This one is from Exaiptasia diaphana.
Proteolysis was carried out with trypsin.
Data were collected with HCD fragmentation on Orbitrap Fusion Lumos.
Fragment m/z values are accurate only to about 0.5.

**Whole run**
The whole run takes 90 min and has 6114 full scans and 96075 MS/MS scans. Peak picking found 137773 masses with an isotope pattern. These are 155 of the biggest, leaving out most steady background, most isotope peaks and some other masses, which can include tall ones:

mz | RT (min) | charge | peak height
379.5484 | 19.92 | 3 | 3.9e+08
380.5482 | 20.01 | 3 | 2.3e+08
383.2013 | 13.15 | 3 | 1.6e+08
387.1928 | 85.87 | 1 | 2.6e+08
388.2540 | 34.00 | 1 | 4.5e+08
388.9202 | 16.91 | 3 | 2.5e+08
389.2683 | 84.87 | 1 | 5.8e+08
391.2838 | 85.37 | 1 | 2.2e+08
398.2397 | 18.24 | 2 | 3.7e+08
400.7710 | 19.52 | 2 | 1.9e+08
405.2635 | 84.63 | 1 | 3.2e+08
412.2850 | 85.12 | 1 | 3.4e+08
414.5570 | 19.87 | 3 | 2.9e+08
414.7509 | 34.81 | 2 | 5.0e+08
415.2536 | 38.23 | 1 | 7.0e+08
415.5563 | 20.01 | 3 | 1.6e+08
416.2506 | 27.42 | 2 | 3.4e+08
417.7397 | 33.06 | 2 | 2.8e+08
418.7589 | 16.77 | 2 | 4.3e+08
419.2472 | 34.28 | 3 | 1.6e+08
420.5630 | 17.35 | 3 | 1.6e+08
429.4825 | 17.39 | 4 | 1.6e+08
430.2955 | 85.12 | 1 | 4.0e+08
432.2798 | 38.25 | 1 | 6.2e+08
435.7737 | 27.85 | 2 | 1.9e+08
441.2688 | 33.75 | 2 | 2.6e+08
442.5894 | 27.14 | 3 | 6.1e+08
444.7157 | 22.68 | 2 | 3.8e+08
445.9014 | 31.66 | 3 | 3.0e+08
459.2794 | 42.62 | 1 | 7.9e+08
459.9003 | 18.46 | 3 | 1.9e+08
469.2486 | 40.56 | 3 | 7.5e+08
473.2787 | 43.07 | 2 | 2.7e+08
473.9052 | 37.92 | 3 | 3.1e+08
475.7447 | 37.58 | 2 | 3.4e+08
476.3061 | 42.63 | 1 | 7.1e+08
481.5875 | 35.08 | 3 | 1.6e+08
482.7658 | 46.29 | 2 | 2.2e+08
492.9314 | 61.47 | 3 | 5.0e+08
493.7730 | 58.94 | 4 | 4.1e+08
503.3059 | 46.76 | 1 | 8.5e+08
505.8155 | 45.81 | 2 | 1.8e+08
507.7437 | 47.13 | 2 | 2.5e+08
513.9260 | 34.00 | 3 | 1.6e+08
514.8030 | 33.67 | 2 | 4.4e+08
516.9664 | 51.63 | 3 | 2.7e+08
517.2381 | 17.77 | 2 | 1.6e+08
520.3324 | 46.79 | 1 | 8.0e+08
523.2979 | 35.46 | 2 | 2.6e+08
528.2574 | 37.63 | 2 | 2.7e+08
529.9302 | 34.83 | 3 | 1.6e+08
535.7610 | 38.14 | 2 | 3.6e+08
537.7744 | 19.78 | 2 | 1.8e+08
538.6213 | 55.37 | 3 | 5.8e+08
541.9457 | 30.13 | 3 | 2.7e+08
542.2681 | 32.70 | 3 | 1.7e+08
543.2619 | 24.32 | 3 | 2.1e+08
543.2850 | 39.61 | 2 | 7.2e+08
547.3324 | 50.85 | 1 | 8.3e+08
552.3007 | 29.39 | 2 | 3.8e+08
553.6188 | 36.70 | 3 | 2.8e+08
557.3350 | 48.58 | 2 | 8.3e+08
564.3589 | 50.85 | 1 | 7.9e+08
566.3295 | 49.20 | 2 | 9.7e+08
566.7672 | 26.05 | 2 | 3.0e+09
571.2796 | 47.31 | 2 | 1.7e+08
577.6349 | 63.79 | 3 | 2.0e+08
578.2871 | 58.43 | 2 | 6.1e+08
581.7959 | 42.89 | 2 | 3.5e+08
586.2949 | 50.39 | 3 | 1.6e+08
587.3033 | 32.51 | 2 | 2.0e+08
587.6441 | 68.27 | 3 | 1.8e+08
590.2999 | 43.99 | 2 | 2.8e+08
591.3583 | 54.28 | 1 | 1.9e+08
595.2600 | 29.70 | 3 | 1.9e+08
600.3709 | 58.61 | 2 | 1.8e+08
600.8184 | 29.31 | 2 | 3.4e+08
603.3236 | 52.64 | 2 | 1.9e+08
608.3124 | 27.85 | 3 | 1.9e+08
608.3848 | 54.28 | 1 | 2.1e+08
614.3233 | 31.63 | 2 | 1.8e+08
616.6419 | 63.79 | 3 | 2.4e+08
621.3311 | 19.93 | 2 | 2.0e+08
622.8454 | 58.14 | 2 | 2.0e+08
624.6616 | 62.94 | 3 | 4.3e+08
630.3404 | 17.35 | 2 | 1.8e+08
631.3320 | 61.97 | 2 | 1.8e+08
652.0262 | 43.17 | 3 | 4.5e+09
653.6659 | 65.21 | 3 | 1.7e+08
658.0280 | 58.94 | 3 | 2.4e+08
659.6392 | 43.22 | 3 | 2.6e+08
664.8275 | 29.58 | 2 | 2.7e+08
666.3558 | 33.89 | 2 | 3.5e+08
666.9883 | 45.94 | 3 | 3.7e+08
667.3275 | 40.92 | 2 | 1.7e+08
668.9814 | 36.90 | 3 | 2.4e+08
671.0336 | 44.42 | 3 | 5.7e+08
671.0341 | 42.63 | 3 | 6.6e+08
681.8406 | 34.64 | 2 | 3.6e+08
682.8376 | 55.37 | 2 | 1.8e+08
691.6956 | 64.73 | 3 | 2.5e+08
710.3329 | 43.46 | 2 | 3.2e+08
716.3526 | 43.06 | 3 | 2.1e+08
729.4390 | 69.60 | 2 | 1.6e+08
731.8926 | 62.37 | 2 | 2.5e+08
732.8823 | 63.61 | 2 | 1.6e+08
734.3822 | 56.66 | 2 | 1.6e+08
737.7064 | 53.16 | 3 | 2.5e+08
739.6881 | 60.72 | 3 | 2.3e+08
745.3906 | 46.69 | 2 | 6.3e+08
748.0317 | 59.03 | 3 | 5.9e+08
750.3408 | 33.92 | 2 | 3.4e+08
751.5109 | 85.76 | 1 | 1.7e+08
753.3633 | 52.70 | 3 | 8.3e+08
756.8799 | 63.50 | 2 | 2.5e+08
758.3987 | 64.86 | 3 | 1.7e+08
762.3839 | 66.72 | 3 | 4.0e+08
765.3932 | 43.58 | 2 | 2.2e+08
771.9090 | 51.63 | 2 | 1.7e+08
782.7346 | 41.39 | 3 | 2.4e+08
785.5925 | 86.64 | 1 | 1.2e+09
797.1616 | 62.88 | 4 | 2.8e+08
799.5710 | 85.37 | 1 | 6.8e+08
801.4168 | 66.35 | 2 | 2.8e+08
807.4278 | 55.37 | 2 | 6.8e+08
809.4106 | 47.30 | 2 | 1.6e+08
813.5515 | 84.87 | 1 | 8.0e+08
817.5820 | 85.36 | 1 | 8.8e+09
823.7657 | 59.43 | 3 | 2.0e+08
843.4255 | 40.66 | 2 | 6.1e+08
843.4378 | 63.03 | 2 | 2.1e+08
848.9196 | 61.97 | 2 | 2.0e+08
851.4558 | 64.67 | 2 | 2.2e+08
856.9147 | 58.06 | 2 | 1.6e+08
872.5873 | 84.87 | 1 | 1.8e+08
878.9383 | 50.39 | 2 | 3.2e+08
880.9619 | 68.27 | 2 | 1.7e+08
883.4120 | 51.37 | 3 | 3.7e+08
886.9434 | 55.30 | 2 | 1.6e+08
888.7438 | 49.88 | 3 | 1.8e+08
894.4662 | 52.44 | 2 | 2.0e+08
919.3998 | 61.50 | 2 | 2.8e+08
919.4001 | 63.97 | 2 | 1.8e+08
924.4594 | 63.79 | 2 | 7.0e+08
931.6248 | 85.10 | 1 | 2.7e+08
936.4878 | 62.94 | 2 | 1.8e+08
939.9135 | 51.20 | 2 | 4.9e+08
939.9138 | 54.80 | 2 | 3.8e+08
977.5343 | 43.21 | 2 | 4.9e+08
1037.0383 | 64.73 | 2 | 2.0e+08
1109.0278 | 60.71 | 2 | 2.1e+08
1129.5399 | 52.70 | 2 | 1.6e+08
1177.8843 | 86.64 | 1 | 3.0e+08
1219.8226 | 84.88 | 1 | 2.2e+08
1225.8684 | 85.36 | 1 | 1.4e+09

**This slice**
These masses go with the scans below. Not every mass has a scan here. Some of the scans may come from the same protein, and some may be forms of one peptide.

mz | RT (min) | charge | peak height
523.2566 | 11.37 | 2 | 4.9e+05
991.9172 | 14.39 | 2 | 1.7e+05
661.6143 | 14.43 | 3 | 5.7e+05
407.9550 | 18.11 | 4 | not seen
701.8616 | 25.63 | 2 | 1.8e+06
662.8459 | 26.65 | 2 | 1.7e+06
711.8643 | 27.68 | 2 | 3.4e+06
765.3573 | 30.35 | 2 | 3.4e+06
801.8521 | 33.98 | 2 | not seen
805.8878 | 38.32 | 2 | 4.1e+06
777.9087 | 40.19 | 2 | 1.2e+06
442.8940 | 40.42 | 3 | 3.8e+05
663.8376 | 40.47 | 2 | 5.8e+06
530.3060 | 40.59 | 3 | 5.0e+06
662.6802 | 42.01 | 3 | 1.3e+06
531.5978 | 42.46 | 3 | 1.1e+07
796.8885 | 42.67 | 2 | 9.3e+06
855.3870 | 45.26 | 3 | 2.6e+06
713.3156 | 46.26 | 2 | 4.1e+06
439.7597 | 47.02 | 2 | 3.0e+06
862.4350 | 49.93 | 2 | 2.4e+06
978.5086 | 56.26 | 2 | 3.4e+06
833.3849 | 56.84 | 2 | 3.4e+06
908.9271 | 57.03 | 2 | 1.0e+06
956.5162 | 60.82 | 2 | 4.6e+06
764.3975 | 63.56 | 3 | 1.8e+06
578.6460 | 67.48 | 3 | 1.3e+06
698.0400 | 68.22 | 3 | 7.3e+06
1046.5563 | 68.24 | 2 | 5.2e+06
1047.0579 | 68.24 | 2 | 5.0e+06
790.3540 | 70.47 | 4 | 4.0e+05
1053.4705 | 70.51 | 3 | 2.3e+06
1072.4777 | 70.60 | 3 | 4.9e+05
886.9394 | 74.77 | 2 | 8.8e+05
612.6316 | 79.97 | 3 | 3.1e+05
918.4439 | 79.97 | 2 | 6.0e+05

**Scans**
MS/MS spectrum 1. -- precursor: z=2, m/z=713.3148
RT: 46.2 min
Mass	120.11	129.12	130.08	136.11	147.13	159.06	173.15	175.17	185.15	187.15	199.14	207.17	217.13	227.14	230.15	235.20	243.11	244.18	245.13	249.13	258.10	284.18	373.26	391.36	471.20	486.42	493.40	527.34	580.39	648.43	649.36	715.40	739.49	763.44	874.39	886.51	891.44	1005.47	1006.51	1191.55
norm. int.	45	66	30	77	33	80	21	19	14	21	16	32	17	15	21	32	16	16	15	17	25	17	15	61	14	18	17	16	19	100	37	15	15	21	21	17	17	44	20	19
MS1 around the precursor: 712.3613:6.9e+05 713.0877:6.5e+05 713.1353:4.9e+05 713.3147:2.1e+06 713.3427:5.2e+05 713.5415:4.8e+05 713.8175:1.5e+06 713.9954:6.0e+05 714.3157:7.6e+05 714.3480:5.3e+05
Peptide call: YAWNQDPC[Carbamidomethyl]PFK
How sure: 0.99
Peaks accounted for:
m/z 120.11: F immonium
m/z 129.12: y1-H2O
m/z 147.13: y1
m/z 159.06: W immonium
m/z 207.17: a2
m/z 217.13: b2-H2O
m/z 235.20: b2
m/z 373.26: y3-H2O
m/z 391.36: y3
m/z 648.43: y5
m/z 649.36: y5 isotope
m/z 763.44: y6
m/z 874.39: y7-NH3
m/z 891.44: y7
m/z 1005.47: y8
m/z 1006.51: y8 isotope
m/z 1191.55: y9

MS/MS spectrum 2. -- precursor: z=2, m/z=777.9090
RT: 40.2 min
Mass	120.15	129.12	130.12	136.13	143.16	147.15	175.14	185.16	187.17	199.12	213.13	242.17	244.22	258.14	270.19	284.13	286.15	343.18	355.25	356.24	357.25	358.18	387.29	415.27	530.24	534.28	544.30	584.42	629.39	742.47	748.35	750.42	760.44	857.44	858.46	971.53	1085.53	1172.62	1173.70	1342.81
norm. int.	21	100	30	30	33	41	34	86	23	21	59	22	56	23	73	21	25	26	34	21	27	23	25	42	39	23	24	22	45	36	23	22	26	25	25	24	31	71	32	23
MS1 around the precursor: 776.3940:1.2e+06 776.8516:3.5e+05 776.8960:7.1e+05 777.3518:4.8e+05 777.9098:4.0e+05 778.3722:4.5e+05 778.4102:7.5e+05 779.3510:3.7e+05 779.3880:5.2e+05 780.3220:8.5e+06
Peptide call: LVGISNNDIVDGNPK
How sure: 0.99
Peaks accounted for:
m/z 129.12: y1-H2O
m/z 147.15: y1
m/z 185.16: a2
m/z 213.13: b2
m/z 242.17: a3
m/z 244.22: y2
m/z 270.19: b3
m/z 415.27: y4
m/z 530.24: y5
m/z 534.28: y10-H2O++
m/z 584.42: b6
m/z 629.39: y6
m/z 742.47: y7
m/z 857.44: y8
m/z 971.53: y9
m/z 1085.53: y10
m/z 1172.62: y11
m/z 1173.70: y11 isotope
m/z 1342.81: y13

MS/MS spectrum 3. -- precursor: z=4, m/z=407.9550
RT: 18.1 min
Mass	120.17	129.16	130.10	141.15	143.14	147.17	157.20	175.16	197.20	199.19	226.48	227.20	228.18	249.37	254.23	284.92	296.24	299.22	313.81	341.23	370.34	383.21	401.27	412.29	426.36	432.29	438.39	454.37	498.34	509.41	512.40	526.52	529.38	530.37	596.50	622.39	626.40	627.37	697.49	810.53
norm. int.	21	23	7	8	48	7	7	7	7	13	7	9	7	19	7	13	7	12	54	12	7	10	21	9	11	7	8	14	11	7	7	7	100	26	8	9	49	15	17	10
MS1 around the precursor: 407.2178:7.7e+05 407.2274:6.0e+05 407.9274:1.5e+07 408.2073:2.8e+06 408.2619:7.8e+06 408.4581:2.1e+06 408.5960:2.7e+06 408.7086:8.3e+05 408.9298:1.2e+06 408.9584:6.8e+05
Peptide call: QSDLDKFIIDC[Carbamidomethyl]FK
How sure: 0.90
Peaks accounted for:
m/z 120.17: F immonium
m/z 129.16: y1-H2O
m/z 147.17: y1
m/z 199.19: b2-NH3
m/z 454.37: y3

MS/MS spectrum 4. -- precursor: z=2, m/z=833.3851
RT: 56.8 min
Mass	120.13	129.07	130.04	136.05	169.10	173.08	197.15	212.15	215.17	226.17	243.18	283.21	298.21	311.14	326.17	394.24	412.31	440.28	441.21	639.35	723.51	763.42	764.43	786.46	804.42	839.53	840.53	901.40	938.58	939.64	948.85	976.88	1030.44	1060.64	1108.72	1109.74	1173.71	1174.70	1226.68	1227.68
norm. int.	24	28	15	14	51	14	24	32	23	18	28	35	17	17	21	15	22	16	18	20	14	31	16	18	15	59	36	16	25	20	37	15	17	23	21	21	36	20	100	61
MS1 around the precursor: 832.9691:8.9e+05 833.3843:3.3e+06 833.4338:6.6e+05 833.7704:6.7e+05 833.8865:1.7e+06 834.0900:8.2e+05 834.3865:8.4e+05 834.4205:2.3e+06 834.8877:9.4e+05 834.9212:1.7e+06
Peptide call: GGPVEPVEDFTDFEK
How sure: 0.99
Peaks accounted for:
m/z 120.13: F immonium
m/z 129.07: y1-H2O
m/z 212.15: b3
m/z 283.21: a4
m/z 311.14: b4
m/z 412.31: a5
m/z 440.28: b5
m/z 639.35: y5
m/z 786.46: y6
m/z 901.40: y7
m/z 1030.44: y8
m/z 1226.68: y10
m/z 1227.68: y10 isotope

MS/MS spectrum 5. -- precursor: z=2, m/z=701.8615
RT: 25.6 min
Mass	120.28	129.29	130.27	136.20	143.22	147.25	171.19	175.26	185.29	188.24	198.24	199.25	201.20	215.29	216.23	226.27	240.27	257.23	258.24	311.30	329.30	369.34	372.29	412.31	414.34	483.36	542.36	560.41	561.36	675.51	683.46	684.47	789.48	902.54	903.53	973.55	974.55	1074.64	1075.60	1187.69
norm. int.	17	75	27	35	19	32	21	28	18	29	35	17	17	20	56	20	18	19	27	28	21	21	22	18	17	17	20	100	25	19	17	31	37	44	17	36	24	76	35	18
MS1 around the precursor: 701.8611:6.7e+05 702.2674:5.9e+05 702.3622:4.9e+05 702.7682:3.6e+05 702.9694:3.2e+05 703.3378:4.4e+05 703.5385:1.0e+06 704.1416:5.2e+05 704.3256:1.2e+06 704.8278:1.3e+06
Peptide call: NTITAINDPTNTK
How sure: 0.99
Peaks accounted for:
m/z 129.29: y1-H2O
m/z 147.25: y1
m/z 188.24: a2
m/z 198.24: b2-H2O
m/z 216.23: b2
m/z 311.30: b3-H2O
m/z 329.30: b3
m/z 412.31: b4-H2O
m/z 483.36: b5-H2O
m/z 542.36: y5-H2O
m/z 560.41: y5
m/z 561.36: y5 isotope
m/z 675.51: y6
m/z 789.48: y7
m/z 902.54: y8
m/z 903.53: y8 isotope
m/z 973.55: y9
m/z 974.55: y9 isotope
m/z 1074.64: y10
m/z 1075.60: y10 isotope
m/z 1187.69: y11

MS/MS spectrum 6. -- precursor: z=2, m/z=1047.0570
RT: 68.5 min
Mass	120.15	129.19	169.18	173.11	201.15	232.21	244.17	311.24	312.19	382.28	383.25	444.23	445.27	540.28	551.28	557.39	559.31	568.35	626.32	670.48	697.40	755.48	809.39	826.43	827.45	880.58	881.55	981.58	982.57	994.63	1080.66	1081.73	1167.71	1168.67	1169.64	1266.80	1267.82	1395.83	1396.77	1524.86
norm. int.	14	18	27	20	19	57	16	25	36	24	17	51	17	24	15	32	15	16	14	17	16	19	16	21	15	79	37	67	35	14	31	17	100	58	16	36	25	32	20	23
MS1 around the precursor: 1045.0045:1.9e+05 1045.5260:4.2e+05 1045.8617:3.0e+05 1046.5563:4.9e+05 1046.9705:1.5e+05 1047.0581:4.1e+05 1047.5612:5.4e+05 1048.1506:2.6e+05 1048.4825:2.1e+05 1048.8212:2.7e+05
Peptide call: APVNWEEVSVTPIILPDGR isolated at M+1
How sure: 0.99
Peaks accounted for:
m/z 169.18: b2
m/z 232.21: y2
m/z 382.28: b4
m/z 444.23: y4
m/z 445.27: y4 isotope
m/z 540.28: y5-NH3 or a5
m/z 551.28: b5-NH3
m/z 557.39: y5
m/z 568.35: b5
m/z 670.48: y6
m/z 697.40: b6
m/z 809.39: b7-NH3
m/z 826.43: b7
m/z 880.58: y8
m/z 881.55: y8 isotope
m/z 981.58: y9
m/z 982.57: y9 isotope
m/z 994.63: b9-H2O
m/z 1080.66: y10
m/z 1081.73: y10 isotope
m/z 1167.71: y11
m/z 1168.67: y11 isotope
m/z 1266.80: y12
m/z 1267.82: y12 isotope
m/z 1395.83: y13
m/z 1396.77: y13 isotope
m/z 1524.86: y14

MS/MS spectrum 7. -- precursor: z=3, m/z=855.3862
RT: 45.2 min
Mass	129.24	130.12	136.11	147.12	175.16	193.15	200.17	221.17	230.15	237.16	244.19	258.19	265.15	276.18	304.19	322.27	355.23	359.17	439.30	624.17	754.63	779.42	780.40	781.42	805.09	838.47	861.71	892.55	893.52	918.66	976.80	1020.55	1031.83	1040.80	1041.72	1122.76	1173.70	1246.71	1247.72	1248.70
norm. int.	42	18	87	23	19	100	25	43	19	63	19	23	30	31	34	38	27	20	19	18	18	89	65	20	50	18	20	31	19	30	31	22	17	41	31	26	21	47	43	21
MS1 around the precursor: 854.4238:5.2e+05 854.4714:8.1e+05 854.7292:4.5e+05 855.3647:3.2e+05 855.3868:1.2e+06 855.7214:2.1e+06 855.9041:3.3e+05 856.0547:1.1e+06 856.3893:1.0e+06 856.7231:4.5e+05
Peptide call: GYTYEDNITC[Carbamidomethyl]TPEKLPNYEEK
How sure: 0.99
Peaks accounted for:
m/z 129.24: y1-H2O
m/z 136.11: Y immonium
m/z 147.12: y1
m/z 193.15: a2
m/z 221.17: b2
m/z 258.19: y2-H2O
m/z 276.18: y2
m/z 304.19: b3-H2O
m/z 322.27: b3
m/z 624.17: y10++
m/z 754.63: y12++
m/z 779.42: y6
m/z 805.09: y13++
m/z 861.71: y14++
m/z 892.55: y7
m/z 918.66: y15++
m/z 1020.55: y8
m/z 1040.80: y17++
m/z 1246.71: y10
m/z 1247.72: y10 isotope

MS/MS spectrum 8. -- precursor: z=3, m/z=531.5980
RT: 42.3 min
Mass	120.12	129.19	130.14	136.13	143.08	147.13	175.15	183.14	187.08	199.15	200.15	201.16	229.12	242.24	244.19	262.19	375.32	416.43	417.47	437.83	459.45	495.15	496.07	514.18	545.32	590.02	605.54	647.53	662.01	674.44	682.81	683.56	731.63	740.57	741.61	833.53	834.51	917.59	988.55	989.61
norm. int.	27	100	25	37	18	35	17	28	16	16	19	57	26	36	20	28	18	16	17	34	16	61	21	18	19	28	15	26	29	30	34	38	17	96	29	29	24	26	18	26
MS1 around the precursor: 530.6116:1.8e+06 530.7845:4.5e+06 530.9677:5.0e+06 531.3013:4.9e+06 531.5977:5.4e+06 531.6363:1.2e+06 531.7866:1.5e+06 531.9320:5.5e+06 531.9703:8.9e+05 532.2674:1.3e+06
Peptide call: LDADNFDKEGLLDK
How sure: 0.99
Peaks accounted for:
m/z 120.12: F immonium
m/z 129.19: y1-H2O
m/z 147.13: y1
m/z 201.16: a2
m/z 229.12: b2
m/z 244.19: y2-H2O
m/z 262.19: y2
m/z 375.32: y3
m/z 459.45: y8++
m/z 545.32: y5
m/z 590.02: y10++
m/z 647.53: y11++
m/z 674.44: y6
m/z 682.81: y12++
m/z 740.57: y13++
m/z 917.59: y8

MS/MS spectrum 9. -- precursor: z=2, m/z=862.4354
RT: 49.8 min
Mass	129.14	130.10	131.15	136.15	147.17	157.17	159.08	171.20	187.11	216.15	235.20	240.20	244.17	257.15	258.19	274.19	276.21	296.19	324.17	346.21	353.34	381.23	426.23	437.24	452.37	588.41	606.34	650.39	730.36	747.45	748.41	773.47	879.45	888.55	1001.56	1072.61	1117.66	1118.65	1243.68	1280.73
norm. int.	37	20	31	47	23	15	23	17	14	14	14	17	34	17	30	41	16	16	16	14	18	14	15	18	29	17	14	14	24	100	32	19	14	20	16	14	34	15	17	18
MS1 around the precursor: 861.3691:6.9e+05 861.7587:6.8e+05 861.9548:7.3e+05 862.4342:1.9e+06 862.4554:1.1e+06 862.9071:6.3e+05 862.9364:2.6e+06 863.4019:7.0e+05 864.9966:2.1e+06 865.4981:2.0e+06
Peptide call: SVGAEYGSILPNQNFK
How sure: 0.90
Peaks accounted for:
m/z 129.14: y1-H2O
m/z 136.15: Y immonium
m/z 147.17: y1
m/z 159.08: a2
m/z 187.11: b2
m/z 216.15: a3
m/z 244.17: b3
m/z 276.21: y2-H2O
m/z 426.23: b5-H2O
m/z 650.39: y5
m/z 730.36: y6-NH3
m/z 747.45: y6
m/z 748.41: y6 isotope
m/z 1117.66: y10
m/z 1118.65: y10 isotope
m/z 1280.73: y11

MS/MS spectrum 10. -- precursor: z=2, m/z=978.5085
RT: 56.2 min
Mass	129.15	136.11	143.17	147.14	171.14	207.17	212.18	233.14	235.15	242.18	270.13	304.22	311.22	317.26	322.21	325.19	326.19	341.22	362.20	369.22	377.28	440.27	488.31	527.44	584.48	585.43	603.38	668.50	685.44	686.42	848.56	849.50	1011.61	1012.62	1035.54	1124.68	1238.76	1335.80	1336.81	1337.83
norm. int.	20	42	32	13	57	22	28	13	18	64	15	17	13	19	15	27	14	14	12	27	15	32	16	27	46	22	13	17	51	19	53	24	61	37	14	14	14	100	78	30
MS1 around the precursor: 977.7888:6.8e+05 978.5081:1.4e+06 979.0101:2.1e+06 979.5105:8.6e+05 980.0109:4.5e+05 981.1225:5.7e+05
Peptide call: AVAYSEPNIYYTGPIAVK
How sure: 0.99
Peaks accounted for:
m/z 129.15: y1-H2O
m/z 136.11: Y immonium
m/z 143.17: a2
m/z 147.14: y1
m/z 171.14: b2
m/z 242.18: b3
m/z 317.26: y3
m/z 377.28: a4
m/z 527.44: y5
m/z 584.48: y6
m/z 585.43: y6 isotope
m/z 603.38: b6-H2O
m/z 668.50: y12++ or y7-NH3
m/z 685.44: y7
m/z 686.42: y7 isotope
m/z 848.56: y8
m/z 849.50: y8 isotope
m/z 1011.61: y9
m/z 1012.62: y9 isotope
m/z 1124.68: y10
m/z 1238.76: y11
m/z 1335.80: y12
m/z 1336.81: y12 isotope

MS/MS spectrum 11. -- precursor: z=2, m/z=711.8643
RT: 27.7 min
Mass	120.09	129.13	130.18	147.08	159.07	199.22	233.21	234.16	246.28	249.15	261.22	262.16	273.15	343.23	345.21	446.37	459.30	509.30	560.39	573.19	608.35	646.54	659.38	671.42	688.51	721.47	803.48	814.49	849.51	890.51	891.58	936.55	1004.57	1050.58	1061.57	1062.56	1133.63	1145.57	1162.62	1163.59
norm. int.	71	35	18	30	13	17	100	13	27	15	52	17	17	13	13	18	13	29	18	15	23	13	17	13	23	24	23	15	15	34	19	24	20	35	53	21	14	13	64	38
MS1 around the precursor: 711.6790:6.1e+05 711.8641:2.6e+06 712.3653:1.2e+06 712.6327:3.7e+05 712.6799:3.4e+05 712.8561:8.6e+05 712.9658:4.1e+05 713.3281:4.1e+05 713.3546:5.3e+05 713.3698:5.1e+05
Peptide call: LFTGNSDQNTVVK
How sure: 0.99
Peaks accounted for:
m/z 120.09: F immonium
m/z 129.13: y1-H2O
m/z 147.08: y1
m/z 233.21: a2
m/z 246.28: y2
m/z 261.22: b2
m/z 345.21: y3
m/z 446.37: y4
m/z 560.39: y5
m/z 646.54: y12-H2O++
m/z 671.42: y6-NH3
m/z 688.51: y6
m/z 803.48: y7
m/z 890.51: y8
m/z 891.58: y8 isotope
m/z 1004.57: y9
m/z 1050.58: a10
m/z 1061.57: y10
m/z 1062.56: y10 isotope
m/z 1145.57: y11-NH3
m/z 1162.62: y11
m/z 1163.59: y11 isotope

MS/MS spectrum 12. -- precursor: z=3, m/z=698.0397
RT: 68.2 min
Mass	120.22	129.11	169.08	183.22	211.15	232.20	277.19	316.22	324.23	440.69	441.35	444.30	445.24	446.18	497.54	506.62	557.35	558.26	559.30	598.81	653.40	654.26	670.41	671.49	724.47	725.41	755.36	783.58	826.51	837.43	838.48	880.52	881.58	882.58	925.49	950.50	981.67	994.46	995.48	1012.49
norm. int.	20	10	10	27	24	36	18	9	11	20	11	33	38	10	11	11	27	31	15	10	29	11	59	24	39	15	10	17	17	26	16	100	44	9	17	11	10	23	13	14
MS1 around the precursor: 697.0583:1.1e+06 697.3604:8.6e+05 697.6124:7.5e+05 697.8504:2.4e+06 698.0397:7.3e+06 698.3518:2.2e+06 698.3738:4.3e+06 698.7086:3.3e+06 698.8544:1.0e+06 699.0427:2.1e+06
Peptide call: APVNWEEVSVTPIILPDGR
How sure: 0.99
Peaks accounted for:
m/z 169.08: b2
m/z 232.20: y2
m/z 444.30: y4
m/z 557.35: y5
m/z 653.40: y6-NH3
m/z 654.26: y6-NH3 isotope
m/z 670.41: y6
m/z 671.49: y6 isotope
m/z 783.58: y7
m/z 826.51: b7
m/z 880.52: y8
m/z 881.58: y8 isotope
m/z 925.49: b8
m/z 950.50: b18-H2O++
m/z 981.67: y9
m/z 994.46: b9-H2O
m/z 995.48: b9-H2O isotope
m/z 1012.49: b9

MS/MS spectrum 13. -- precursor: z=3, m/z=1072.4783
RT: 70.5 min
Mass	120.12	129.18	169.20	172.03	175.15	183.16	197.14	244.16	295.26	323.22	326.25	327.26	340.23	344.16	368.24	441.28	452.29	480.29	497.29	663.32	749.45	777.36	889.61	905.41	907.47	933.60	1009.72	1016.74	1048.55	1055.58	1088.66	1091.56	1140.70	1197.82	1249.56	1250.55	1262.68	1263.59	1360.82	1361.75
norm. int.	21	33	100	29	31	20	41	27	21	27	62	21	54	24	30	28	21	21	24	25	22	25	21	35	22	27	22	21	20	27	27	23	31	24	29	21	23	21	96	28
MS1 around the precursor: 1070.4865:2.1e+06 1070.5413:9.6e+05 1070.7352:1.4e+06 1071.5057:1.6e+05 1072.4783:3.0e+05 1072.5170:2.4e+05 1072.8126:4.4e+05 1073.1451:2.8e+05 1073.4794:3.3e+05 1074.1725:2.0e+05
Peptide call: [Carbamidomethyl]-GGPVEPVEDFTDFEKDFGTWQNSASQDR
How sure: 0.35
Lower-ranked matches: something else 0.65
Peaks accounted for:
m/z 120.12: F immonium
m/z 172.03: b2
m/z 175.15: y1
m/z 340.23: a4
m/z 368.24: b4
m/z 497.29: b5
m/z 663.32: y6
m/z 777.36: y7
m/z 905.41: y8
m/z 907.47: y23+++
m/z 1091.56: y9
m/z 1197.82: y20++
m/z 1249.56: y11
m/z 1250.55: y11 isotope

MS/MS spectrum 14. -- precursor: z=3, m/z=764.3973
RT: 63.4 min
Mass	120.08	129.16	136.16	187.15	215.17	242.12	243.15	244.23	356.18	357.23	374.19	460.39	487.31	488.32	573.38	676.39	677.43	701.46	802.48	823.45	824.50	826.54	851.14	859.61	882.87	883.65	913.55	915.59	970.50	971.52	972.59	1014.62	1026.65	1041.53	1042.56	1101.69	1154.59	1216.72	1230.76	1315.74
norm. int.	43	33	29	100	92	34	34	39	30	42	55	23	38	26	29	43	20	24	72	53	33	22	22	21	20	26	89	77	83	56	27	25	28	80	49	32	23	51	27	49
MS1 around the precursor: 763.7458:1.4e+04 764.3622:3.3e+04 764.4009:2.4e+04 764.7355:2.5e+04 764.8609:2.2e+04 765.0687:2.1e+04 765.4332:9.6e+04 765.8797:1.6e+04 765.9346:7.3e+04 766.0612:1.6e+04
Peptide call: IENAVLETIKDGTM[Oxidation]ITGDLGGK
How sure: 0.60
Lower-ranked matches: something else 0.40
Peaks accounted for:
m/z 129.16: y1-H2O
m/z 215.17: a2
m/z 356.18: y4-H2O
m/z 357.23: b3
m/z 374.19: y4
m/z 826.54: y16++
m/z 882.87: y17++

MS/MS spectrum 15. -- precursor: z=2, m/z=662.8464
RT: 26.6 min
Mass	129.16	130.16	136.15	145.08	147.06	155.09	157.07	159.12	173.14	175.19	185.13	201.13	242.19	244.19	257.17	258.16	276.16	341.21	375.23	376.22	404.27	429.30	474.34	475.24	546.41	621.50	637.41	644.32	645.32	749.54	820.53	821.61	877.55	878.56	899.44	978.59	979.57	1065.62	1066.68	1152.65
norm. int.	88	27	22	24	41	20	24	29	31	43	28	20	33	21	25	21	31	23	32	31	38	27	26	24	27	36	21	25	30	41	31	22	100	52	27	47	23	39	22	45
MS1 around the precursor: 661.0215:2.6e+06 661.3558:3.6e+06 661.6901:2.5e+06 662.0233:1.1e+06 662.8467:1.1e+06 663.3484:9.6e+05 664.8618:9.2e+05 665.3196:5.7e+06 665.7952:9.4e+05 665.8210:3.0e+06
Peptide call: ATSSTGAQFVVTR
How sure: 0.99
Peaks accounted for:
m/z 145.08: a2
m/z 155.09: b2-H2O
m/z 157.07: y1-H2O
m/z 173.14: b2
m/z 175.19: y1
m/z 242.19: b3-H2O
m/z 276.16: y2
m/z 375.23: y3 or y6++
m/z 474.34: y4
m/z 621.50: y5
m/z 749.54: y6
m/z 820.53: y7
m/z 877.55: y8
m/z 878.56: y8 isotope
m/z 978.59: y9
m/z 979.57: y9 isotope
m/z 1065.62: y10
m/z 1066.68: y10 isotope
m/z 1152.65: y11

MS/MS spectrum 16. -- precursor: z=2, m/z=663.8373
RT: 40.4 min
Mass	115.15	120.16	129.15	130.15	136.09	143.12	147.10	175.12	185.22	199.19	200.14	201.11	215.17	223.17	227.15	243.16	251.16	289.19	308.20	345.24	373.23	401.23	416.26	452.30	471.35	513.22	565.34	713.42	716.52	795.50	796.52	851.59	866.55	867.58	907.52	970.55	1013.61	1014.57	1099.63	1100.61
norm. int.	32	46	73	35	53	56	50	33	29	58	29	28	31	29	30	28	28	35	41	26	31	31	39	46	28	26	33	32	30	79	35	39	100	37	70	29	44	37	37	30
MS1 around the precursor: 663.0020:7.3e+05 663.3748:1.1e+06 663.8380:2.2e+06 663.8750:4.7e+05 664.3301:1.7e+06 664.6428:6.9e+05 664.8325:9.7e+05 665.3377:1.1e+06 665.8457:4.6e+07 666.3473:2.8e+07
Peptide call: AAGNFATEIYAAK
How sure: 0.99
Peaks accounted for:
m/z 115.15: a2
m/z 120.16: F immonium
m/z 129.15: y1-H2O
m/z 136.09: Y immonium
m/z 143.12: b2
m/z 147.10: y1
m/z 289.19: y3
m/z 452.30: y4
m/z 565.34: y5
m/z 795.50: y7
m/z 796.52: y7 isotope
m/z 866.55: y8
m/z 867.58: y8 isotope
m/z 1013.61: y9

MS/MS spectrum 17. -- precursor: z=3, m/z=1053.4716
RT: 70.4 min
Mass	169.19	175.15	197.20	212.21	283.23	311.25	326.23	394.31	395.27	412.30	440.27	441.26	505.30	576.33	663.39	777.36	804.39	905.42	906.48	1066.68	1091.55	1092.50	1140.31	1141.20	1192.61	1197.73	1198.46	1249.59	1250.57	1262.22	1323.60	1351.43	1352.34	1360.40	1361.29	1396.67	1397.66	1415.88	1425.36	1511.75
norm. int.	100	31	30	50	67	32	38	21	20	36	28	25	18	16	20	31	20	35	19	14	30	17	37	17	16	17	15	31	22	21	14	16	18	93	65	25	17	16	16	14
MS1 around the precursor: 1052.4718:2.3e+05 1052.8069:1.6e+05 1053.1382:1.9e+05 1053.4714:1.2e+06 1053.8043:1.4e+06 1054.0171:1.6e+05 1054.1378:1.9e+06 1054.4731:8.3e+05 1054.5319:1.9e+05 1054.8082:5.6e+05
Against scan 4, the neutral mass is about 1492.64 Da heavier. Recurring here: that scan's b3, b4 and b5.
Peptide call: GGPVEPVEDFTDFEKDFGTWQNSASQDR
How sure: 0.99
Peaks accounted for:
m/z 175.15: y1
m/z 212.21: b3
m/z 283.23: a4
m/z 311.25: b4
m/z 412.30: a5
m/z 440.27: b5
m/z 505.30: y4
m/z 576.33: y5
m/z 663.39: y6
m/z 777.36: y7
m/z 905.42: y8
m/z 906.48: y8 isotope
m/z 1066.68: y18++
m/z 1091.55: y9
m/z 1092.50: y9 isotope
m/z 1140.31: y19++
m/z 1192.61: y10
m/z 1197.73: y20++
m/z 1249.59: y11
m/z 1250.57: y11 isotope
m/z 1262.22: y21++
m/z 1360.40: y23++
m/z 1396.67: y12
m/z 1397.66: y12 isotope
m/z 1415.88: y24-H2O++
m/z 1511.75: y13

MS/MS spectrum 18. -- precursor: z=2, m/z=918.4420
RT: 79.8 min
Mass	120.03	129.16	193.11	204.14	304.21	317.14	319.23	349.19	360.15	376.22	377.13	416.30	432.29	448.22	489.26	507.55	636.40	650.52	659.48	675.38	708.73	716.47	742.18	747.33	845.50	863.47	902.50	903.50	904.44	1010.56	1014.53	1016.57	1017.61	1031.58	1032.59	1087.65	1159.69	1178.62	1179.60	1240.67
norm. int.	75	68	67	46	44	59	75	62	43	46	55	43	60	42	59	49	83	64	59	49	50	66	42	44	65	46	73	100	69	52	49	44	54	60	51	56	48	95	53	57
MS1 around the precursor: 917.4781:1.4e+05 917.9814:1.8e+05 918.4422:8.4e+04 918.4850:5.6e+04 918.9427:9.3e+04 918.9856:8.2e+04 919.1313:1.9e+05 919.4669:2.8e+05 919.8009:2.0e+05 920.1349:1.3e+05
Peptide call: DSNVEIFWENIINDK
How sure: 0.98
Peaks accounted for:
m/z 120.03: F immonium
m/z 129.16: y1-H2O
m/z 317.14: b3
m/z 376.22: y3
m/z 416.30: b4
m/z 489.26: y4
m/z 716.47: y6
m/z 845.50: y7
m/z 1031.58: y8
m/z 1178.62: y9
m/z 1179.60: y9 isotope

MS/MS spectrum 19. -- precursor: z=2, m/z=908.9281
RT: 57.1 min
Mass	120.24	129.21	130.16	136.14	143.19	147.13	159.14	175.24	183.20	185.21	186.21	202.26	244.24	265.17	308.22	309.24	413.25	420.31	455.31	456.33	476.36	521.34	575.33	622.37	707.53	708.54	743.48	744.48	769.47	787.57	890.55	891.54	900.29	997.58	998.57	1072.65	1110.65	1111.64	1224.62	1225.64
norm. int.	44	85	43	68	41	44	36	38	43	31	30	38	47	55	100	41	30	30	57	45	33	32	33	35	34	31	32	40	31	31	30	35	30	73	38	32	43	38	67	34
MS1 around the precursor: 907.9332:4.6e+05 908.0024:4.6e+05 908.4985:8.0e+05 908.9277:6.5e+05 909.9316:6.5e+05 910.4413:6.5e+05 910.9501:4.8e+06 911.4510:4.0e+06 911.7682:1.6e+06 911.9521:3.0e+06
Peptide call: EYSNVNINNFTTSWK
How sure: 0.99
Peaks accounted for:
m/z 120.24: F immonium
m/z 129.21: y1-H2O
m/z 136.14: Y immonium
m/z 147.13: y1
m/z 159.14: W immonium
m/z 265.17: a2
m/z 420.31: y3
m/z 521.34: y4
m/z 575.33: b5-H2O
m/z 622.37: y5
m/z 769.47: y6
m/z 900.29: precursor-H2O++
m/z 997.58: y8
m/z 998.57: y8 isotope
m/z 1110.65: y9
m/z 1111.64: y9 isotope
m/z 1224.62: y10
m/z 1225.64: y10 isotope

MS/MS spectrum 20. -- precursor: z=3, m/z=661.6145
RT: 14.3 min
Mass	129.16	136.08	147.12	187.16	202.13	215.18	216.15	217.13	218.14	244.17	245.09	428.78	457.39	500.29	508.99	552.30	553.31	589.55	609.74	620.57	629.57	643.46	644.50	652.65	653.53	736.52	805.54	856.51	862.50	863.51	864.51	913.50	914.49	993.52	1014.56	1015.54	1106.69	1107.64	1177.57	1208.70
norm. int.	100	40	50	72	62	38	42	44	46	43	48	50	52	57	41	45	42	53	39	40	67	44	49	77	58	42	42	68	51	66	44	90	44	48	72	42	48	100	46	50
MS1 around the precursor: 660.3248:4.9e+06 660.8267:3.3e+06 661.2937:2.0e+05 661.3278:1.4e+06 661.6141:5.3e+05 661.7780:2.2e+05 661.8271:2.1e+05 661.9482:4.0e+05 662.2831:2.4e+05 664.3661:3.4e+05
Peptide call: NSGSTETEYTGPSGDHTSR
How sure: 0.90
Peaks accounted for:
m/z 136.08: Y immonium
m/z 202.13: b2
m/z 428.78: y8++
m/z 457.39: y9++
m/z 500.29: y4
m/z 589.55: y11++
m/z 856.51: y8
m/z 913.50: y9
m/z 914.49: y9 isotope
m/z 1014.56: y10
m/z 1015.54: y10 isotope
m/z 1177.57: y11

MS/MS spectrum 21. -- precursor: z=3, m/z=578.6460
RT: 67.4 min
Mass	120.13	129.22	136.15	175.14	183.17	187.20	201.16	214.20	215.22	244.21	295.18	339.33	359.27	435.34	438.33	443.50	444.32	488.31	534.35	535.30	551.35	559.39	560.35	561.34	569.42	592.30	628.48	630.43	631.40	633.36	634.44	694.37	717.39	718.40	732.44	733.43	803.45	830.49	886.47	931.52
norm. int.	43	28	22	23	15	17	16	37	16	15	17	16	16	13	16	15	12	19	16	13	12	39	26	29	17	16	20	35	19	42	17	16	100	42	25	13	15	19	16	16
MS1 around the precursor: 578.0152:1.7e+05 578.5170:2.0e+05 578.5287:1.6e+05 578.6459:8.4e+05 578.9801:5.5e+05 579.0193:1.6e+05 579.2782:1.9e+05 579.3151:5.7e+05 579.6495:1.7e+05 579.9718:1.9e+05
Peptide call: FM[Oxidation]PAGLVATISAAEALR
How sure: 0.99
Peaks accounted for:
m/z 120.13: F immonium
m/z 175.14: y1
m/z 295.18: b2
m/z 359.27: y3
m/z 488.31: y4
m/z 551.35: y11++
m/z 559.39: y5
m/z 630.43: y6
m/z 631.40: y6 isotope
m/z 633.36: b6
m/z 634.44: b6 isotope
m/z 717.39: y7
m/z 718.40: y7 isotope
m/z 732.44: b7
m/z 733.43: b7 isotope
m/z 803.45: b8
m/z 830.49: y8
m/z 886.47: b9-H2O
m/z 931.52: y9

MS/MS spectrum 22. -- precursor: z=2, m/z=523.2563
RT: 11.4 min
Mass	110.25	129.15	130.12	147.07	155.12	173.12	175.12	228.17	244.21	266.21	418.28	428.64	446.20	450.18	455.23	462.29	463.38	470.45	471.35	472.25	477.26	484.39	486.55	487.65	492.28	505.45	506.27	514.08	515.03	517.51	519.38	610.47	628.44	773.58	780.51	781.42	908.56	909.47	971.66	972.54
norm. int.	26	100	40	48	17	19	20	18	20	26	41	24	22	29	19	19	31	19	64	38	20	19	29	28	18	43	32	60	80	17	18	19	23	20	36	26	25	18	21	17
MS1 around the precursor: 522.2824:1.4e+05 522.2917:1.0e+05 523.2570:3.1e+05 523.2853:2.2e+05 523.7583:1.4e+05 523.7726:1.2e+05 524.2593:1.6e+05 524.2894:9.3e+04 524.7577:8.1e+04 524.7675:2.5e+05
Peptide call: HQFNTPSSK
How sure: 0.99
Peaks accounted for:
m/z 129.15: y1-H2O
m/z 147.07: y1
m/z 266.21: b2
m/z 418.28: y4
m/z 514.08: precursor-H2O++
m/z 519.38: y5
m/z 628.44: b5
m/z 780.51: y7
m/z 908.56: y8
m/z 909.47: y8 isotope

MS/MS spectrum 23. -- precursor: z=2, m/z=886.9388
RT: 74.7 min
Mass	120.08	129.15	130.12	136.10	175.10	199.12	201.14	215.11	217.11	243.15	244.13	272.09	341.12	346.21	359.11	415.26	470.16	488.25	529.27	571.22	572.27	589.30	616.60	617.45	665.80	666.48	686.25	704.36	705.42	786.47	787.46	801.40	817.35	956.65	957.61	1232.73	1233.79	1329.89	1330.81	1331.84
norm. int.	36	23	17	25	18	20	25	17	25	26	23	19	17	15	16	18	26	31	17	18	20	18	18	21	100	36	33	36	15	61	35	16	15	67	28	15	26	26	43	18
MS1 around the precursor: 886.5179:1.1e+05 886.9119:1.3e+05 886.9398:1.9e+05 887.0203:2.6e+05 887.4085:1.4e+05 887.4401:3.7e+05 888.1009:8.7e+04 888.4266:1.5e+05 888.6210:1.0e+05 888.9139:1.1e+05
Peptide call: [Gln->pyro-Glu]-QC[Carbamidomethyl]SETDIAVGLQDIIK
How sure: 0.99
Peaks accounted for:
m/z 129.15: y1-H2O
m/z 243.15: y2-NH3
m/z 272.09: b2
m/z 341.12: b3-H2O
m/z 359.11: b3
m/z 470.16: b4-H2O
m/z 488.25: b4
m/z 571.22: b5-H2O
m/z 572.27: b5-NH3
m/z 589.30: b5
m/z 616.60: y5
m/z 686.25: b6-H2O
m/z 704.36: b6
m/z 705.42: b6 isotope
m/z 786.47: y7
m/z 787.46: y7 isotope
m/z 817.35: b7
m/z 956.65: y9
m/z 957.61: y9 isotope

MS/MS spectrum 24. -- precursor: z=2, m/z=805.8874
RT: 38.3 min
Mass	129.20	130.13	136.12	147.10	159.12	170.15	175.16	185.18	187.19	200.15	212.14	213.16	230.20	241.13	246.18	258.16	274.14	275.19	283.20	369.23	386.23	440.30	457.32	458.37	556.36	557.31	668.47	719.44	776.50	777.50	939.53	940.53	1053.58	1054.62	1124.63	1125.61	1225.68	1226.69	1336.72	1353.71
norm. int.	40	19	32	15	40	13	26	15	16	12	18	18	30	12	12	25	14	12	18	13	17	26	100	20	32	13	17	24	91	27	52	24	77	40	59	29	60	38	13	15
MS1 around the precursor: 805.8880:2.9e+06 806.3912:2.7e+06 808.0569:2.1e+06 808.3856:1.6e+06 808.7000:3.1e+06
Peptide call: WAQTANYGYVPNAR
How sure: 0.99
Peaks accounted for:
m/z 136.12: Y immonium
m/z 175.16: y1
m/z 230.20: a2
m/z 241.13: b2-NH3
m/z 246.18: y2
m/z 258.16: b2
m/z 369.23: b3-NH3
m/z 386.23: b3
m/z 440.30: y4-NH3
m/z 457.32: y4
m/z 458.37: y4 isotope
m/z 556.36: y5
m/z 557.31: y5 isotope
m/z 668.47: y12-H2O++
m/z 719.44: y6
m/z 776.50: y7
m/z 777.50: y7 isotope
m/z 939.53: y8
m/z 940.53: y8 isotope
m/z 1053.58: y9
m/z 1054.62: y9 isotope
m/z 1124.63: y10
m/z 1125.61: y10 isotope
m/z 1225.68: y11
m/z 1226.69: y11 isotope
m/z 1336.72: y12-NH3
m/z 1353.71: y12

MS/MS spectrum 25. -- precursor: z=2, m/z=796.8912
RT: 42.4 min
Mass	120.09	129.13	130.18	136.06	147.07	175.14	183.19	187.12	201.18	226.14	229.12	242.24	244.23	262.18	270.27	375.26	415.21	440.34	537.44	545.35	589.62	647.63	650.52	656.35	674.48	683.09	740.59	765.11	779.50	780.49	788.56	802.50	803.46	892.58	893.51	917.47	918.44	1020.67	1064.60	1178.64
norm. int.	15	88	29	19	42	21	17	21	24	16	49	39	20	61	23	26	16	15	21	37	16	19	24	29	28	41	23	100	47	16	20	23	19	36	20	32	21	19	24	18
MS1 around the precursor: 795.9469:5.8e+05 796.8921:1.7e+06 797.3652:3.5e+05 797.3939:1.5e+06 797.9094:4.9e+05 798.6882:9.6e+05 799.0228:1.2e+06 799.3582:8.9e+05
The same neutral mass as scan 8, at another charge and at about the same time. Shared peaks include scan 8's y2, y3, y5, y6, y8, y11++, y12++ and y13++.
Peptide call: LDADNFDKEGLLDK
How sure: 0.99
Peaks accounted for:
m/z 120.09: F immonium
m/z 129.13: y1-H2O
m/z 147.07: y1
m/z 201.18: a2
m/z 229.12: b2
m/z 244.23: y2-H2O
m/z 262.18: y2
m/z 375.26: y3
m/z 415.21: b4
m/z 545.35: y5
m/z 647.63: y11++
m/z 656.35: y6-H2O
m/z 674.48: y6
m/z 683.09: y12++
m/z 740.59: y13++
m/z 802.50: y7
m/z 917.47: y8
m/z 918.44: y8 isotope
m/z 1064.60: y9
m/z 1178.64: y10

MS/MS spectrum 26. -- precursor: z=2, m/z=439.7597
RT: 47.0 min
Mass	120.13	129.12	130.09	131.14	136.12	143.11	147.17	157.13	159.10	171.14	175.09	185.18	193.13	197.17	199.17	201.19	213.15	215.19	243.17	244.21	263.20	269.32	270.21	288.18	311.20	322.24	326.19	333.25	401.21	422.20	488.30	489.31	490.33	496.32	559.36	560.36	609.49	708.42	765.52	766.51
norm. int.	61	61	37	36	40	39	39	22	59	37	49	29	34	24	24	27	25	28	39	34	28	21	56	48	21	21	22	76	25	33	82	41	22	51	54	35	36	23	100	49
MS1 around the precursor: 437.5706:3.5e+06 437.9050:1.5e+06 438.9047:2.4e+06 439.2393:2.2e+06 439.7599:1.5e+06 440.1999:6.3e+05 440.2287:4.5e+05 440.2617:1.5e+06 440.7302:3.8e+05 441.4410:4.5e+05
Peptide call: IGVLYWK
How sure: 0.99
Peaks accounted for:
m/z 129.12: y1-H2O
m/z 136.12: Y immonium
m/z 143.11: a2
m/z 147.17: y1
m/z 159.10: W immonium
m/z 171.14: b2
m/z 270.21: b3
m/z 333.25: y2
m/z 496.32: y3
m/z 609.49: y4
m/z 708.42: y5
m/z 765.52: y6
m/z 766.51: y6 isotope

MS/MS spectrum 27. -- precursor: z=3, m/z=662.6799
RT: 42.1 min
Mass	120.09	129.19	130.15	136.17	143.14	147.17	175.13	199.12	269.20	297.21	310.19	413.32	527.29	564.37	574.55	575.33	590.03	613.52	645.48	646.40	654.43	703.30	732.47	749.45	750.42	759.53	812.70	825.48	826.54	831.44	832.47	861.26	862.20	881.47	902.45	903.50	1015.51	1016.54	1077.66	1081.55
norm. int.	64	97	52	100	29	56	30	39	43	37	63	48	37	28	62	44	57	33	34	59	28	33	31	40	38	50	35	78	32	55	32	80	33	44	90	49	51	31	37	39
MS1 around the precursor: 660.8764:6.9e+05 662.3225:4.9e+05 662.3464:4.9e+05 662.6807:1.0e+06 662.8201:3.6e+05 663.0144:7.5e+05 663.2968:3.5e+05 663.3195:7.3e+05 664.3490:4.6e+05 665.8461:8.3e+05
Peptide call: YTPPGNVVGQFPDNVKPR isolated at M+1
How sure: 0.70
Lower-ranked matches: something else 0.30
Peaks accounted for:
m/z 120.09: F immonium
m/z 136.17: Y immonium
m/z 175.13: y1
m/z 574.55: y16+++
m/z 613.52: y5
m/z 812.70: y15++
m/z 825.48: y7
m/z 826.54: y7 isotope
m/z 861.26: y16++

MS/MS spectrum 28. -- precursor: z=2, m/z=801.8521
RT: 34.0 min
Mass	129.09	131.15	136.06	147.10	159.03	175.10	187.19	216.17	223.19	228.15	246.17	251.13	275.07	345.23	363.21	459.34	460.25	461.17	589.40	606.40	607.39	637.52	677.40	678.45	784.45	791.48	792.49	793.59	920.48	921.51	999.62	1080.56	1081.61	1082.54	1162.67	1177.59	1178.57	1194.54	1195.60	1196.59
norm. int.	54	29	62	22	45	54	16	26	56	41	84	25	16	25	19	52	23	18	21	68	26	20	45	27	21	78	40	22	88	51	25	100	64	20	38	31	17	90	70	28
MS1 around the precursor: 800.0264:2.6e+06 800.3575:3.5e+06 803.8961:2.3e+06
Peptide call: SASYNC[Carbamidomethyl]ENAFNVAR
How sure: 0.99
Peaks accounted for:
m/z 131.15: a2
m/z 136.06: Y immonium
m/z 159.03: b2
m/z 175.10: y1
m/z 228.15: b3-H2O or y2-H2O
m/z 246.17: y2 or b3
m/z 345.23: y3
m/z 459.34: y4
m/z 606.40: y5
m/z 607.39: y5 isotope
m/z 677.40: y6
m/z 791.48: y7
m/z 792.49: y7 isotope
m/z 920.48: y8
m/z 921.51: y8 isotope
m/z 1080.56: y9
m/z 1081.61: y9 isotope
m/z 1194.54: y10
m/z 1195.60: y10 isotope

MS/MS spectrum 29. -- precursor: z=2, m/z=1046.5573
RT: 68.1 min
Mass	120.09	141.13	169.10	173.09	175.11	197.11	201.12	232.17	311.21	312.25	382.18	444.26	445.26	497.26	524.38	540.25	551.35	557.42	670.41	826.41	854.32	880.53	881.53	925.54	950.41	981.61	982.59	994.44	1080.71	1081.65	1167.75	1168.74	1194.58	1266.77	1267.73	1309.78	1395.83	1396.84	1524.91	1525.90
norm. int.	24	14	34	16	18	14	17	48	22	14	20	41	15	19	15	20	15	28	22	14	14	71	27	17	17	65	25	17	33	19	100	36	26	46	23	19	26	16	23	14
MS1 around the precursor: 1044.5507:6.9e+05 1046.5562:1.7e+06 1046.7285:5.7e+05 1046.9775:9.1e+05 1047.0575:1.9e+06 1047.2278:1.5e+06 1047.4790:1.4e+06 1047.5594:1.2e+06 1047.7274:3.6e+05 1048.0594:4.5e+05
The same neutral mass as scan 12, in a different charge state and at about the same time. Shared peaks include scan 12's b7, b8, y2, y4, y5, y6, y8 and y9.
Peptide call: APVNWEEVSVTPIILPDGR
How sure: 0.99
Peaks accounted for:
m/z 141.13: a2
m/z 169.10: b2
m/z 175.11: y1
m/z 232.17: y2
m/z 382.18: b4
m/z 444.26: y4
m/z 445.26: y4 isotope
m/z 540.25: a5 or y5-NH3
m/z 551.35: b5-NH3
m/z 557.42: y5
m/z 670.41: y6
m/z 826.41: b7
m/z 880.53: y8
m/z 881.53: y8 isotope
m/z 925.54: b8
m/z 981.61: y9
m/z 982.59: y9 isotope
m/z 994.44: b9-H2O
m/z 1080.71: y10
m/z 1081.65: y10 isotope
m/z 1167.75: y11
m/z 1168.74: y11 isotope
m/z 1194.58: b11-H2O
m/z 1266.77: y12
m/z 1267.73: y12 isotope
m/z 1309.78: b12
m/z 1395.83: y13
m/z 1396.84: y13 isotope
m/z 1524.91: y14
m/z 1525.90: y14 isotope

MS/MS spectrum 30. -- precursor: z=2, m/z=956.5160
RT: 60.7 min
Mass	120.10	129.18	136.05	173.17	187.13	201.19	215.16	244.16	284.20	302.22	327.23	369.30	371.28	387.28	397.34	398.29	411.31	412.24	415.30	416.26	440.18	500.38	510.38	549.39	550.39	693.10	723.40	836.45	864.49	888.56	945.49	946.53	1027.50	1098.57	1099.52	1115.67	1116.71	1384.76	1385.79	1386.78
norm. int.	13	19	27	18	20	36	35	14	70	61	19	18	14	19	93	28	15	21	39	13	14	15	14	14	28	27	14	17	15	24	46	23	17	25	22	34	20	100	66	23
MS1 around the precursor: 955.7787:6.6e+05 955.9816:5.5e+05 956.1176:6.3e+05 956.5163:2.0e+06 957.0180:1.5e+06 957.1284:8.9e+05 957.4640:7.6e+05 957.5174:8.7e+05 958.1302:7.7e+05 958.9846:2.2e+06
Peptide call: TVTLIPGDGIGPEISESVK
How sure: 0.90
Peaks accounted for:
m/z 129.18: y1-H2O
m/z 173.17: a2
m/z 201.19: b2
m/z 284.20: b3-H2O
m/z 302.22: b3
m/z 387.28: a4
m/z 397.34: b4-H2O
m/z 398.29: b4-H2O isotope
m/z 415.30: b4
m/z 416.26: b4 isotope
m/z 500.38: a5
m/z 510.38: b5-H2O
m/z 549.39: y5
m/z 693.10: y14++
m/z 836.45: b9-H2O
m/z 888.56: y8
m/z 945.49: y9
m/z 946.53: y9 isotope
m/z 1098.57: y11-NH3
m/z 1115.67: y11
m/z 1116.71: y11 isotope
m/z 1384.76: y14
m/z 1385.79: y14 isotope

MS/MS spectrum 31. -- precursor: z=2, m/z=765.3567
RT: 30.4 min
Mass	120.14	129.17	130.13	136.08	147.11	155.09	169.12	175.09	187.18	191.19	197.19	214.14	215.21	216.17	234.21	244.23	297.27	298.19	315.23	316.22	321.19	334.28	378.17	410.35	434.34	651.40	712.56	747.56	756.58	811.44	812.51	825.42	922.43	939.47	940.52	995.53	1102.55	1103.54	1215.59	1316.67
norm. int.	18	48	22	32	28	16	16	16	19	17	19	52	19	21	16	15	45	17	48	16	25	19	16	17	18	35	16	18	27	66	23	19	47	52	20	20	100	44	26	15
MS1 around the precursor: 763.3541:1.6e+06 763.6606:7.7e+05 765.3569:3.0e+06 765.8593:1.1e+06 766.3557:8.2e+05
Peptide call: VNTLYQC[Carbamidomethyl]GC[Carbamidomethyl]LSSK
How sure: 0.99
Peaks accounted for:
m/z 129.17: y1-H2O
m/z 136.08: Y immonium
m/z 147.11: y1
m/z 197.19: b2-NH3
m/z 214.14: b2
m/z 216.17: y2-H2O
m/z 234.21: y2
m/z 297.27: b3-H2O
m/z 315.23: b3
m/z 321.19: y3
m/z 410.35: b4-H2O
m/z 434.34: y4
m/z 651.40: y6
m/z 756.58: precursor-H2O++
m/z 811.44: y7
m/z 812.51: y7 isotope
m/z 922.43: y8-NH3
m/z 939.47: y8
m/z 940.52: y8 isotope
m/z 1102.55: y9
m/z 1103.54: y9 isotope
m/z 1215.59: y10
m/z 1316.67: y11

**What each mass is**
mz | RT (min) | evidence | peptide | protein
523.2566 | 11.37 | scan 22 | HQFNTPSSK | Metalloendopeptidase (A0A913Y2P2)
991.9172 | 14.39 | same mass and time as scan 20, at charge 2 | NSGSTETEYTGPSGDHTSR | Metalloendopeptidase (A0A913Y2P2)
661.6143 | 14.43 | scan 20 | NSGSTETEYTGPSGDHTSR | Metalloendopeptidase (A0A913Y2P2)
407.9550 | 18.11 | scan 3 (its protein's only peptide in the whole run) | QSDLDKFIIDC[Carbamidomethyl]FK | Uncharacterized protein (A0A913X5X4) (rests on one peptide)
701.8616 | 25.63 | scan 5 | NTITAINDPTNTK | Metalloendopeptidase (A0A913Y2P2)
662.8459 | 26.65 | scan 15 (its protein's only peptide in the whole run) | ATSSTGAQFVVTR | SCP domain-containing protein (A0A913XYP7) (rests on one peptide)
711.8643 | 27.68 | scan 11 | LFTGNSDQNTVVK | Metalloendopeptidase (A0A913Y2P2)
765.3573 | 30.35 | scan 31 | VNTLYQC[Carbamidomethyl]GC[Carbamidomethyl]LSSK | Metalloendopeptidase (A0A913Y2P2)
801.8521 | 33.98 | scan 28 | SASYNC[Carbamidomethyl]ENAFNVAR | Uncharacterized protein (A0A913YDU7)
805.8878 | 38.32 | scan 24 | WAQTANYGYVPNAR | Sialate O-acetylesterase domain-containing protein (A0A913XLU5)
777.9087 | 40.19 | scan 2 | LVGISNNDIVDGNPK | Uncharacterized protein (A0A913YDU7)
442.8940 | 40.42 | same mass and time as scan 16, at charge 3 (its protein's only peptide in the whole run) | AAGNFATEIYAAK | FAD-binding PCMH-type domain-containing protein (A0A913X0Q3) (rests on one peptide)
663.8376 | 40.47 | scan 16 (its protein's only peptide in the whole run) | AAGNFATEIYAAK | FAD-binding PCMH-type domain-containing protein (A0A913X0Q3) (rests on one peptide)
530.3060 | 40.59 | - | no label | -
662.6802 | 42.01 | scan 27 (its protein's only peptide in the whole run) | YTPPGNVVGQFPDNVKPR isolated at M+1 (uncertain) | SCP domain-containing protein (A0A913XYP7), if the peptide is right (rests on one peptide)
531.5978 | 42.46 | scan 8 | LDADNFDKEGLLDK | Acireductone dioxygenase (A0A913WX90)
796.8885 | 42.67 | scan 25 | LDADNFDKEGLLDK | Acireductone dioxygenase (A0A913WX90)
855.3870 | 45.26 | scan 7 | GYTYEDNITC[Carbamidomethyl]TPEKLPNYEEK | Acireductone dioxygenase (A0A913WX90)
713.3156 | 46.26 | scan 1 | YAWNQDPC[Carbamidomethyl]PFK | Sialate O-acetylesterase domain-containing protein (A0A913XLU5)
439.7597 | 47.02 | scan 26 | IGVLYWK | Acireductone dioxygenase (A0A913WX90)
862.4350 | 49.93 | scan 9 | SVGAEYGSILPNQNFK | Metalloendopeptidase (A0A913Y2P2)
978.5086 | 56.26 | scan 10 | AVAYSEPNIYYTGPIAVK | Sialate O-acetylesterase domain-containing protein (A0A913XLU5)
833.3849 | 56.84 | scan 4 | GGPVEPVEDFTDFEK | Metalloendopeptidase (A0A913Y2P2)
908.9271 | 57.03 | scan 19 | EYSNVNINNFTTSWK | Uncharacterized protein (A0A913YDU7)
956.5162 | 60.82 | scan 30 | TVTLIPGDGIGPEISESVK | Isocitrate dehydrogenase [NAD] subunit, mitochondrial (A0A913Y7L0)
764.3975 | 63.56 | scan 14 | IENAVLETIKDGTM[Oxidation]ITGDLGGK (uncertain) | Isocitrate dehydrogenase [NAD] subunit, mitochondrial (A0A913Y7L0), if the peptide is right
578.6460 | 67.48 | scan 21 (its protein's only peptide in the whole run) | FM[Oxidation]PAGLVATISAAEALR | Transmembrane protein 14C (A0A913Y3Z5) (rests on one peptide)
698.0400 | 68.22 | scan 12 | APVNWEEVSVTPIILPDGR | Isocitrate dehydrogenase [NAD] subunit, mitochondrial (A0A913Y7L0)
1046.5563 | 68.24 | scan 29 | APVNWEEVSVTPIILPDGR | Isocitrate dehydrogenase [NAD] subunit, mitochondrial (A0A913Y7L0)
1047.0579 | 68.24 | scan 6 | APVNWEEVSVTPIILPDGR isolated at M+1 | Isocitrate dehydrogenase [NAD] subunit, mitochondrial (A0A913Y7L0)
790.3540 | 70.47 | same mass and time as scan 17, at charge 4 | GGPVEPVEDFTDFEKDFGTWQNSASQDR | Metalloendopeptidase (A0A913Y2P2)
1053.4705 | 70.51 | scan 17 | GGPVEPVEDFTDFEKDFGTWQNSASQDR | Metalloendopeptidase (A0A913Y2P2)
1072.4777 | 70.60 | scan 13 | [Carbamidomethyl]-GGPVEPVEDFTDFEKDFGTWQNSASQDR (only a guess) | Metalloendopeptidase (A0A913Y2P2), if the peptide is right
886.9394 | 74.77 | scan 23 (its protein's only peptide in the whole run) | [Gln->pyro-Glu]-QC[Carbamidomethyl]SETDIAVGLQDIIK | Nose resistant-to-fluoxetine protein N-terminal domain-containing protein (A0A913WRF4) (rests on one peptide)
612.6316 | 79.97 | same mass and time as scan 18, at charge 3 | DSNVEIFWENIINDK | Metalloendopeptidase (A0A913Y2P2)
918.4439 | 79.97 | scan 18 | DSNVEIFWENIINDK | Metalloendopeptidase (A0A913Y2P2)

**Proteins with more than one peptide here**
- Scans 1, 10 and 24: 3 peptides of Sialate O-acetylesterase domain-containing protein (A0A913XLU5). These scans cover residues 357-370, 410-427 and 505-515 of its 537 residues.
- Scans 2, 19 and 28: 3 peptides of Uncharacterized protein (A0A913YDU7). These scans cover residues 255-269, 313-327 and 353-366 of its 935 residues.
- Scans 4, 5, 9, 11, 17, 18, 20, 22 and 31: 9 peptides of Metalloendopeptidase (A0A913Y2P2). These scans cover residues 197-211, 249-261, 277-305, 388-400, 576-584, 736-763 and 770-788 of its 1071 residues. Scan 13 may belong here too.
- Scans 6, 12, 29 and 30: 2 peptides of Isocitrate dehydrogenase [NAD] subunit, mitochondrial (A0A913Y7L0). These scans cover residues 47-65 and 73-91 of its 376 residues. Scan 14 may belong here too.
- Scans 7, 8, 25 and 26: 3 peptides of Acireductone dioxygenase (A0A913WX90). These scans cover residues 34-54 and 60-80 of its 178 residues.